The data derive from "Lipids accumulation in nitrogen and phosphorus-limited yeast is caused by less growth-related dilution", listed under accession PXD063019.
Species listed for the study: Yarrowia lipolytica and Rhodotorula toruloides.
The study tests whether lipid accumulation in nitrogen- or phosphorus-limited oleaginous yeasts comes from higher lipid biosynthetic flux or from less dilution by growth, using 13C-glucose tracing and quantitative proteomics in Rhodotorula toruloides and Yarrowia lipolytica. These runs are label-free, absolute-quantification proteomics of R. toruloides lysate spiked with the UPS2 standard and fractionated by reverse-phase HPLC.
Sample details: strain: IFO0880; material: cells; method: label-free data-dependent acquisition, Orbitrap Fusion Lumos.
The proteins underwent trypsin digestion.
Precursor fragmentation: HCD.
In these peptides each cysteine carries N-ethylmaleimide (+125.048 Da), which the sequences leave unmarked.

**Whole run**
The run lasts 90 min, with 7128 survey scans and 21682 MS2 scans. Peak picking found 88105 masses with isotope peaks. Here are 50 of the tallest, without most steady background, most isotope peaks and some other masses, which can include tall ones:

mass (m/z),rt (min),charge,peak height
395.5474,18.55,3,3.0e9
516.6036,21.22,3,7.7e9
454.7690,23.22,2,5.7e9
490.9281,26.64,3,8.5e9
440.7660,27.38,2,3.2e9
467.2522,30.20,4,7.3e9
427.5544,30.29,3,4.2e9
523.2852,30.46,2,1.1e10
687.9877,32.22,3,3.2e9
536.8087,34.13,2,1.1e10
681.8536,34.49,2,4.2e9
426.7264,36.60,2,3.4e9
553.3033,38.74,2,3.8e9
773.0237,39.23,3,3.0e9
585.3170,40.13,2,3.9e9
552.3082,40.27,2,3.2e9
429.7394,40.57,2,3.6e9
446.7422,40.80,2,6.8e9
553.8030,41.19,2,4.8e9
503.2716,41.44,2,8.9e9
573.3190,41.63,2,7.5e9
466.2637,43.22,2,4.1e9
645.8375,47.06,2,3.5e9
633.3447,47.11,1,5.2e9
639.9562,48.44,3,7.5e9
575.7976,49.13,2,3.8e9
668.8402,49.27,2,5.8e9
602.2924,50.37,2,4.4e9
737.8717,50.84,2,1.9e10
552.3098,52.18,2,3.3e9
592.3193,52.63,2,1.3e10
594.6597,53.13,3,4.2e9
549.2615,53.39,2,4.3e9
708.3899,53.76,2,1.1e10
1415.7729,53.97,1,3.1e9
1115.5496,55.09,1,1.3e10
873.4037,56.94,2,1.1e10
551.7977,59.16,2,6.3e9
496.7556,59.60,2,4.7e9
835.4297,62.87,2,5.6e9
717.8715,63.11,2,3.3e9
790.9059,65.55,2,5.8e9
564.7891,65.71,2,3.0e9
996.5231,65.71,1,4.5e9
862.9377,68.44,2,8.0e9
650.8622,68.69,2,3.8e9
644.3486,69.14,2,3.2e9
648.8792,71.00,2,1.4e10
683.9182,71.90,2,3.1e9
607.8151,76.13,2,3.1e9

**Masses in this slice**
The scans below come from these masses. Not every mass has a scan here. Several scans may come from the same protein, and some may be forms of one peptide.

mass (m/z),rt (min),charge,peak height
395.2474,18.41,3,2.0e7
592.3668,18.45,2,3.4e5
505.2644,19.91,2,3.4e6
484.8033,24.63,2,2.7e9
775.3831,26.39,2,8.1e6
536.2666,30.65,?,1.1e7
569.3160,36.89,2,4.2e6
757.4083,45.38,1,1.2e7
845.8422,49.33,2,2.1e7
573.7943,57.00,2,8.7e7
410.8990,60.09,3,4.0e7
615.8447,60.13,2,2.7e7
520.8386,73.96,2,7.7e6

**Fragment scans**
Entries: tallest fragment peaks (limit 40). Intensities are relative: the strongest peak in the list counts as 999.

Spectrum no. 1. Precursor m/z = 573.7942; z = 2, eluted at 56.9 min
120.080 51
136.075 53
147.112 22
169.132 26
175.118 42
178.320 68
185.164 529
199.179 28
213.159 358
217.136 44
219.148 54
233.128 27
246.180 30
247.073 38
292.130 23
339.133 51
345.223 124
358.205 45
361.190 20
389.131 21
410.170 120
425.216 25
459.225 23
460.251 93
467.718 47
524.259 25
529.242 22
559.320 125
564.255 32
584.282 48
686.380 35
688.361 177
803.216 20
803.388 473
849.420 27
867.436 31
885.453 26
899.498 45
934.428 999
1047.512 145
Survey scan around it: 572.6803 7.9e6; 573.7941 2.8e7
Candidate peptides:
  VLMDEVDGLR 99%
Protein: Glucosidase 2 subunit beta (FGENESH: predicted gene_12.93, A0A0K3CMZ7)
Annotated peaks:
120.080 51 n/a
136.075 53 n/a
147.112 22 n/a
169.132 26 n/a
175.118 42 y1
178.320 68 n/a
185.164 529 a2
199.179 28 n/a
213.159 358 b2
217.136 44 n/a
219.148 54 n/a
233.128 27 n/a
246.180 30 n/a
247.073 38 int(MD)
292.130 23 n/a
339.133 51 n/a
345.223 124 y3
358.205 45 n/a
361.190 20 n/a
389.131 21 n/a
410.170 120 n/a
425.216 25 n/a
459.225 23 b4
460.251 93 y4
467.718 47 y8++
524.259 25 y9++
529.242 22 n/a
559.320 125 y5
564.255 32 n/a
584.282 48 n/a
686.380 35 n/a
688.361 177 y6
803.216 20 n/a
803.388 473 y7
849.420 27 n/a
867.436 31 n/a
885.453 26 n/a
899.498 45 n/a
934.428 999 y8
1047.512 145 y9

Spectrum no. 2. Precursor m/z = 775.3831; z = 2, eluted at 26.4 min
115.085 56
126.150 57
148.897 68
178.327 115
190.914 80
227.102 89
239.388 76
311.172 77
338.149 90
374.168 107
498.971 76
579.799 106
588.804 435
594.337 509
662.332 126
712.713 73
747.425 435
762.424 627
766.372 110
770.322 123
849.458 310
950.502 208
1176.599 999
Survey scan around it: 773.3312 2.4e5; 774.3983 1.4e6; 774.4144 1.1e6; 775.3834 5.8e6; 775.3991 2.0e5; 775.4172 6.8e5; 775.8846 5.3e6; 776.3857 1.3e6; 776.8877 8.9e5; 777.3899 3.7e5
Candidate peptides:
  AASGSPETSPAPPGPAR 90%
Protein: BY PROTMAP: gi|342319566|gb|EGU11513.1| Proteophosphoglycan ppg4 [Rhodotorula glutinis ATCC 204091] (FGENESH: predicted gene_6.22, A0A0K3CBW3)
Annotated peaks:
115.085 56 a2
126.150 57 n/a
148.897 68 n/a
178.327 115 n/a
190.914 80 n/a
227.102 89 int(PE)
239.388 76 n/a
311.172 77 n/a
338.149 90 n/a
374.168 107 b5
498.971 76 n/a
579.799 106 y12-H2O++
588.804 435 y12++
594.337 509 y6
662.332 126 n/a
712.713 73 n/a
747.425 435 n/a
762.424 627 y8
766.372 110 precursor-H2O++
770.322 123 b9-H2O
849.458 310 y9
950.502 208 y10
1176.599 999 y12

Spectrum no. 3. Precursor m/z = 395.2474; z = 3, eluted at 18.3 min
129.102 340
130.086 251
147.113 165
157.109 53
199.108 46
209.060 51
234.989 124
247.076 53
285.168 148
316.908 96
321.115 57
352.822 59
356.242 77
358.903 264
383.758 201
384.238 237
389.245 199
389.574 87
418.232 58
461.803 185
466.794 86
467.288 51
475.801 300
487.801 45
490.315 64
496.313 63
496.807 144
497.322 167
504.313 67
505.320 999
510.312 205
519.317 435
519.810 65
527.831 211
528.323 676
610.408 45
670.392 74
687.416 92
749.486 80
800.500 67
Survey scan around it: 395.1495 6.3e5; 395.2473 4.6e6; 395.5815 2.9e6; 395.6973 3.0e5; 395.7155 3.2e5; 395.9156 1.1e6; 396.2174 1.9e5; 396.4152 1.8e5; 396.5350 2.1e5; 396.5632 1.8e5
Candidate peptides:
  RQVLIRPSSK 99%
Protein: RHTO0S06e05842g1_1 (FGENESH: predicted gene_3.416, A0A061AX20)
Annotated peaks:
129.102 340 y1-H2O
130.086 251 y1-NH3
147.113 165 y1
157.109 53 n/a
199.108 46 n/a
209.060 51 n/a
234.989 124 n/a
247.076 53 n/a
285.168 148 b2
316.908 96 n/a
321.115 57 n/a
352.822 59 n/a
356.242 77 a3
358.903 264 n/a
383.758 201 b6++
384.238 237 b3
389.245 199 precursor-H2O+++
389.574 87 precursor-NH3+++
418.232 58 y4
461.803 185 n/a
466.794 86 b8-H2O++
467.288 51 b8-NH3++
475.801 300 b8++
487.801 45 n/a
490.315 64 n/a
496.313 63 n/a
496.807 144 n/a
497.322 167 b4
504.313 67 n/a
505.320 999 n/a
510.312 205 b9-H2O++
519.317 435 b9++
519.810 65 n/a
527.831 211 n/a
528.323 676 n/a
610.408 45 b5
670.392 74 y6-NH3
687.416 92 y6
749.486 80 b6-NH3
800.500 67 y7

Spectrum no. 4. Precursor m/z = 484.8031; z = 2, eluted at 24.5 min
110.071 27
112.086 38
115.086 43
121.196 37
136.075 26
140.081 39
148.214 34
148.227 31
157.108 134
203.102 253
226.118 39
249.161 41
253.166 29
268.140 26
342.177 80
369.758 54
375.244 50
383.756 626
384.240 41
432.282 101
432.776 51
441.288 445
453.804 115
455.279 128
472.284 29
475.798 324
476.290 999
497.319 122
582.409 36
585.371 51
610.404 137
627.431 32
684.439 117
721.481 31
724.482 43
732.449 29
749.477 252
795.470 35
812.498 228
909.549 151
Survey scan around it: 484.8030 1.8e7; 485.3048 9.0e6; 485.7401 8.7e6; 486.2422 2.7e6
Compared with scan 3, the neutral mass is about 215.13 Da lighter. The peaks in common include that scan's b4, b5 and b6++. Moved by the same mass: that scan's y4 to 203.102 (y2 here), y6 to 472.284 (y4 here), y7 to 585.371 (y5 here).
Candidate peptides:
  RQVLIRPS 99%
Protein: RHTO0S06e05842g1_1 (FGENESH: predicted gene_3.416, A0A061AX20)
Annotated peaks:
110.071 27 n/a
112.086 38 R-NH3 immonium
115.086 43 n/a
121.196 37 n/a
136.075 26 n/a
140.081 39 n/a
148.214 34 n/a
148.227 31 n/a
157.108 134 n/a
203.102 253 y2
226.118 39 n/a
249.161 41 b4++
253.166 29 n/a
268.140 26 b2-NH3
342.177 80 y3-NH3
369.758 54 n/a
375.244 50 b6-NH3++
383.756 626 b6++
384.240 41 n/a
432.282 101 b7++
432.776 51 n/a
441.288 445 n/a
453.804 115 n/a
455.279 128 n/a
472.284 29 y4
475.798 324 precursor-H2O++
476.290 999 precursor-NH3++
497.319 122 b4
582.409 36 a5
585.371 51 y5
610.404 137 b5
627.431 32 n/a
684.439 117 y6
721.481 31 n/a
724.482 43 n/a
732.449 29 n/a
749.477 252 b6-NH3
795.470 35 y7-NH3
812.498 228 y7
909.549 151 n/a

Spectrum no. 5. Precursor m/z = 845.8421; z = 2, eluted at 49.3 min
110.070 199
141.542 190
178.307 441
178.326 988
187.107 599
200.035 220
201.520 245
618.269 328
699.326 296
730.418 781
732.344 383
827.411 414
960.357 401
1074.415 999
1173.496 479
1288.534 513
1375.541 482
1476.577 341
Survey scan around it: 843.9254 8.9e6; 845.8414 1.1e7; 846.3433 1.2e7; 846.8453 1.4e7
Candidate peptides:
  DVTSDVNNCGTCGR 90%
Protein: Proteophosphoglycan 5 (FGENESH: predicted gene_8.199, A0A0K3CHR2)
Annotated peaks:
110.070 199 n/a
141.542 190 n/a
178.307 441 n/a
178.326 988 n/a
187.107 599 a2
200.035 220 n/a
201.520 245 n/a
618.269 328 y5
699.326 296 n/a
730.418 781 n/a
732.344 383 n/a
827.411 414 n/a
960.357 401 y7
1074.415 999 y8
1173.496 479 y9
1288.534 513 n/a
1375.541 482 y11
1476.577 341 y12

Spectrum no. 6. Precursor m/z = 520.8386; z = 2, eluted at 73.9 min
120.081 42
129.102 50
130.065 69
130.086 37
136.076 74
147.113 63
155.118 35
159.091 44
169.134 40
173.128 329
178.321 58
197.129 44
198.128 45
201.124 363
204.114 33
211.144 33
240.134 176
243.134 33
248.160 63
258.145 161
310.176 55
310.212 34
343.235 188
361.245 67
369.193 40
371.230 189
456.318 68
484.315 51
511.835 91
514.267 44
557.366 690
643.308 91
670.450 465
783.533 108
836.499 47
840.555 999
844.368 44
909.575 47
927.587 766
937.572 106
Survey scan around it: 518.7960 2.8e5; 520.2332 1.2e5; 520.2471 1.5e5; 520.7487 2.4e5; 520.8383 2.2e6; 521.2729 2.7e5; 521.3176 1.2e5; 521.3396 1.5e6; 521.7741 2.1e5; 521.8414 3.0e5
Candidate peptides:
  LSGLLPVLTK 99%
Protein: separase (AAT19DRAFT_12174, A0A2T0AFF9)
Annotated peaks:
120.081 42 n/a
129.102 50 y1-H2O
130.065 69 n/a
130.086 37 y1-NH3
136.076 74 n/a
147.113 63 y1
155.118 35 n/a
159.091 44 n/a
169.134 40 int(PV-CO)
173.128 329 a2
178.321 58 n/a
197.129 44 int(PV)
198.128 45 n/a
201.124 363 b2
204.114 33 n/a
211.144 33 int(LP)
240.134 176 b3-H2O
243.134 33 n/a
248.160 63 y2
258.145 161 b3
310.176 55 n/a
310.212 34 int(LPV)
343.235 188 y3-H2O
361.245 67 y3
369.193 40 n/a
371.230 189 b4
456.318 68 a5
484.315 51 b5
511.835 91 precursor-H2O++
514.267 44 n/a
557.366 690 y5
643.308 91 n/a
670.450 465 y6
783.533 108 y7
836.499 47 n/a
840.555 999 y8
844.368 44 n/a
909.575 47 y9-H2O
927.587 766 y9
937.572 106 n/a

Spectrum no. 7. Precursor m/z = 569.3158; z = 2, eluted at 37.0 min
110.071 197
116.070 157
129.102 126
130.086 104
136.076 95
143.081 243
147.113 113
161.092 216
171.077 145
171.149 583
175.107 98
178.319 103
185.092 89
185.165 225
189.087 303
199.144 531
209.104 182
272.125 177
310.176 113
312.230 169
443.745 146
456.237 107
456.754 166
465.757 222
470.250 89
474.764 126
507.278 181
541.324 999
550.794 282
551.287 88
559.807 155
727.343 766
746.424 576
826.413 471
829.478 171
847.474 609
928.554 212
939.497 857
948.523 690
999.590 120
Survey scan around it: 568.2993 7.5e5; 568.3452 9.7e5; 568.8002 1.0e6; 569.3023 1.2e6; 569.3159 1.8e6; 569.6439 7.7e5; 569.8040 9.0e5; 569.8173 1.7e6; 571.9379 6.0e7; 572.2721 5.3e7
Candidate peptides:
  VVLDEAHNIK 40%
  something else 60%
Protein: SNF2 family N-terminal domain-domain-containing protein (B0I71DRAFT_41573, A0A1D8NLG6, Yarrowia lipolytica), if the peptide is right
Annotated peaks:
110.071 197 H immonium
116.070 157 n/a
129.102 126 y1-H2O
130.086 104 y1-NH3
136.076 95 n/a
143.081 243 n/a
147.113 113 y1
161.092 216 n/a
171.077 145 n/a
171.149 583 a2
175.107 98 n/a
178.319 103 n/a
185.092 89 n/a
185.165 225 n/a
189.087 303 n/a
199.144 531 b2
209.104 182 n/a
272.125 177 n/a
310.176 113 n/a
312.230 169 b3
443.745 146 n/a
456.237 107 n/a
456.754 166 n/a
465.757 222 n/a
470.250 89 y8++
474.764 126 n/a
507.278 181 n/a
541.324 999 n/a
550.794 282 n/a
551.287 88 n/a
559.807 155 n/a
727.343 766 n/a
746.424 576 n/a
826.413 471 y7
829.478 171 n/a
847.474 609 n/a
928.554 212 n/a
939.497 857 y8
948.523 690 n/a
999.590 120 n/a

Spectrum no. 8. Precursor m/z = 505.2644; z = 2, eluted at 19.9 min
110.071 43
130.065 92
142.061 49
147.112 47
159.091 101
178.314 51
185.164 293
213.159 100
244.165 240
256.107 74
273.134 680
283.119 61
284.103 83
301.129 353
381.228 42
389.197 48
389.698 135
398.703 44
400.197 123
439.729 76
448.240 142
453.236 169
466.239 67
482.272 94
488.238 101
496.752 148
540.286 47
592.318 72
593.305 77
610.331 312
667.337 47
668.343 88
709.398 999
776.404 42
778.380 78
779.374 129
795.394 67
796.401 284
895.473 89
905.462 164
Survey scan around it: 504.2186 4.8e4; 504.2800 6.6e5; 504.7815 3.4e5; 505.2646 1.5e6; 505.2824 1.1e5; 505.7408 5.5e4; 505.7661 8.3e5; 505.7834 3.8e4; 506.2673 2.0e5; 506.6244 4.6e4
Candidate peptides:
  NWVQTHPK 99%
Protein: enoyl-[acyl-carrier-protein] reductase (FGENESH: predicted gene_18.62, A0A0K3CSP3)
Annotated peaks:
110.071 43 H immonium
130.065 92 n/a
142.061 49 n/a
147.112 47 y1
159.091 101 W immonium
178.314 51 n/a
185.164 293 n/a
213.159 100 n/a
244.165 240 y2
256.107 74 n/a
273.134 680 a2
283.119 61 b2-H2O
284.103 83 b2-NH3
301.129 353 b2
381.228 42 y3
389.197 48 n/a
389.698 135 n/a
398.703 44 n/a
400.197 123 b3
439.729 76 y7-NH3++
448.240 142 y7++
453.236 169 n/a
466.239 67 int(VQTH)
482.272 94 y4
488.238 101 n/a
496.752 148 precursor-NH3++
540.286 47 n/a
592.318 72 y5-H2O
593.305 77 y5-NH3
610.331 312 y5
667.337 47 n/a
668.343 88 n/a
709.398 999 y6
776.404 42 n/a
778.380 78 n/a
779.374 129 n/a
795.394 67 n/a
796.401 284 n/a
895.473 89 y7
905.462 164 n/a

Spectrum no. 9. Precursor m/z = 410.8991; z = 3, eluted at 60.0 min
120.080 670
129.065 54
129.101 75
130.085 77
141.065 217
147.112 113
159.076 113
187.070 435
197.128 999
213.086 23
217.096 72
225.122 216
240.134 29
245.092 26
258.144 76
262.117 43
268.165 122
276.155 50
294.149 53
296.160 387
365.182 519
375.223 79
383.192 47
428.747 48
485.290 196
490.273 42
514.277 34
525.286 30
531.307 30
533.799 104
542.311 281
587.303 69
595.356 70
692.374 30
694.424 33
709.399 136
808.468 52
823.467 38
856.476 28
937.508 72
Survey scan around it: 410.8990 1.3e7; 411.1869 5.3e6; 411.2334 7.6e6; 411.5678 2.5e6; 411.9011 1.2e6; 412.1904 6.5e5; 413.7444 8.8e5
Candidate peptides:
  FNIRLPDVEK 99%
Protein: RHTO0S06e05842g1_1 (FGENESH: predicted gene_3.416, A0A061AX20)
Annotated peaks:
120.080 670 F immonium
129.065 54 n/a
129.101 75 y1-H2O
130.085 77 y1-NH3
141.065 217 n/a
147.112 113 y1
159.076 113 n/a
187.070 435 n/a
197.128 999 n/a
213.086 23 n/a
217.096 72 n/a
225.122 216 n/a
240.134 29 n/a
245.092 26 b2-NH3
258.144 76 y2-H2O
262.117 43 b2
268.165 122 n/a
276.155 50 y2
294.149 53 n/a
296.160 387 n/a
365.182 519 n/a
375.223 79 y3
383.192 47 n/a
428.747 48 y7++
485.290 196 y8++
490.273 42 n/a
514.277 34 b4-NH3
525.286 30 n/a
531.307 30 b4
533.799 104 y9-NH3++
542.311 281 y9++
587.303 69 y5
595.356 70 n/a
692.374 30 n/a
694.424 33 n/a
709.399 136 n/a
808.468 52 n/a
823.467 38 n/a
856.476 28 n/a
937.508 72 n/a

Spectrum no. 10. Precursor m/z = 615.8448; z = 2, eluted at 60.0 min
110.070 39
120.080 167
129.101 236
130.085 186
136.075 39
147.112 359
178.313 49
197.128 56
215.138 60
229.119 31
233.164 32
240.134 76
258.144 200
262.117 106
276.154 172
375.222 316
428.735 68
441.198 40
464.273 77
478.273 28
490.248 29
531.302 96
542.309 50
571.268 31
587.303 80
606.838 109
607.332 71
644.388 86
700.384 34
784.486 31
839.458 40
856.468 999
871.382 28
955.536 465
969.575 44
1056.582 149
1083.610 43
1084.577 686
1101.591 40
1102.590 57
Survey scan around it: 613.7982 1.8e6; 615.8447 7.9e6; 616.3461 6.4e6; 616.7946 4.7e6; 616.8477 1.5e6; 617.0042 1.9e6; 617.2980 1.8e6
Same neutral mass as scan 9, at another charge and at about the same time. Recurring here: scan 9's b2, b4, y1, y2, y3, y5 and y9++.
Candidate peptides:
  FNIRLPDVEK 99%
Protein: RHTO0S06e05842g1_1 (FGENESH: predicted gene_3.416, A0A061AX20)
Annotated peaks:
110.070 39 n/a
120.080 167 F immonium
129.101 236 y1-H2O
130.085 186 y1-NH3
136.075 39 n/a
147.112 359 y1
178.313 49 n/a
197.128 56 n/a
215.138 60 n/a
229.119 31 int(VE)
233.164 32 n/a
240.134 76 n/a
258.144 200 y2-H2O
262.117 106 b2
276.154 172 y2
375.222 316 y3
428.735 68 b7++
441.198 40 int(PDVE)
464.273 77 n/a
478.273 28 b8++
490.248 29 y4
531.302 96 b4
542.309 50 y9++
571.268 31 n/a
587.303 80 y5
606.838 109 precursor-H2O++
607.332 71 precursor-NH3++
644.388 86 b5
700.384 34 y6
784.486 31 n/a
839.458 40 y7-NH3
856.468 999 b7
871.382 28 n/a
955.536 465 b8
969.575 44 y8
1056.582 149 a9
1083.610 43 y9
1084.577 686 b9
1101.591 40 n/a
1102.590 57 n/a

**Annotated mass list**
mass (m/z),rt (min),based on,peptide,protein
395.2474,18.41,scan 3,RQVLIRPSSK,RHTO0S06e05842g1_1 (A0A061AX20)
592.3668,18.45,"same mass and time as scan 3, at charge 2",RQVLIRPSSK,RHTO0S06e05842g1_1 (A0A061AX20)
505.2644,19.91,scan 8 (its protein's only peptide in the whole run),NWVQTHPK,enoyl-[acyl-carrier-protein] reductase (A0A0K3CSP3) (rests on one peptide)
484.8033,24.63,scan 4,RQVLIRPS,RHTO0S06e05842g1_1 (A0A061AX20)
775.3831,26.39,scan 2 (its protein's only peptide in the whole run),AASGSPETSPAPPGPAR,BY PROTMAP: gi|342319566|gb|EGU11513.1| Proteophosphoglycan ppg4 [Rhodotorula glutinis ATCC 204091] (A0A0K3CBW3) (rests on one peptide)
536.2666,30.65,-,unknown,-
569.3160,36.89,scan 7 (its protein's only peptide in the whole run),VVLDEAHNIK (only a guess),"SNF2 family N-terminal domain-domain-containing protein (A0A1D8NLG6), if the peptide is right (rests on one peptide)"
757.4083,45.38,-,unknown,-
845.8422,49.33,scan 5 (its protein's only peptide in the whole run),DVTSDVNNCGTCGR,Proteophosphoglycan 5 (A0A0K3CHR2) (rests on one peptide)
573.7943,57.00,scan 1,VLMDEVDGLR,Glucosidase 2 subunit beta (A0A0K3CMZ7)
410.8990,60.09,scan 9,FNIRLPDVEK,RHTO0S06e05842g1_1 (A0A061AX20)
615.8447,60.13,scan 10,FNIRLPDVEK,RHTO0S06e05842g1_1 (A0A061AX20)
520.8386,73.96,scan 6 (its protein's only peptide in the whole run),LSGLLPVLTK,separase (A0A2T0AFF9) (rests on one peptide)

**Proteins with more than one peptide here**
- Scans 3, 4, 9 and 10: 3 peptides of RHTO0S06e05842g1_1 (FGENESH: predicted gene_3.416, A0A061AX20). These scans cover residues 22-31 and 78-87 of its 129 residues.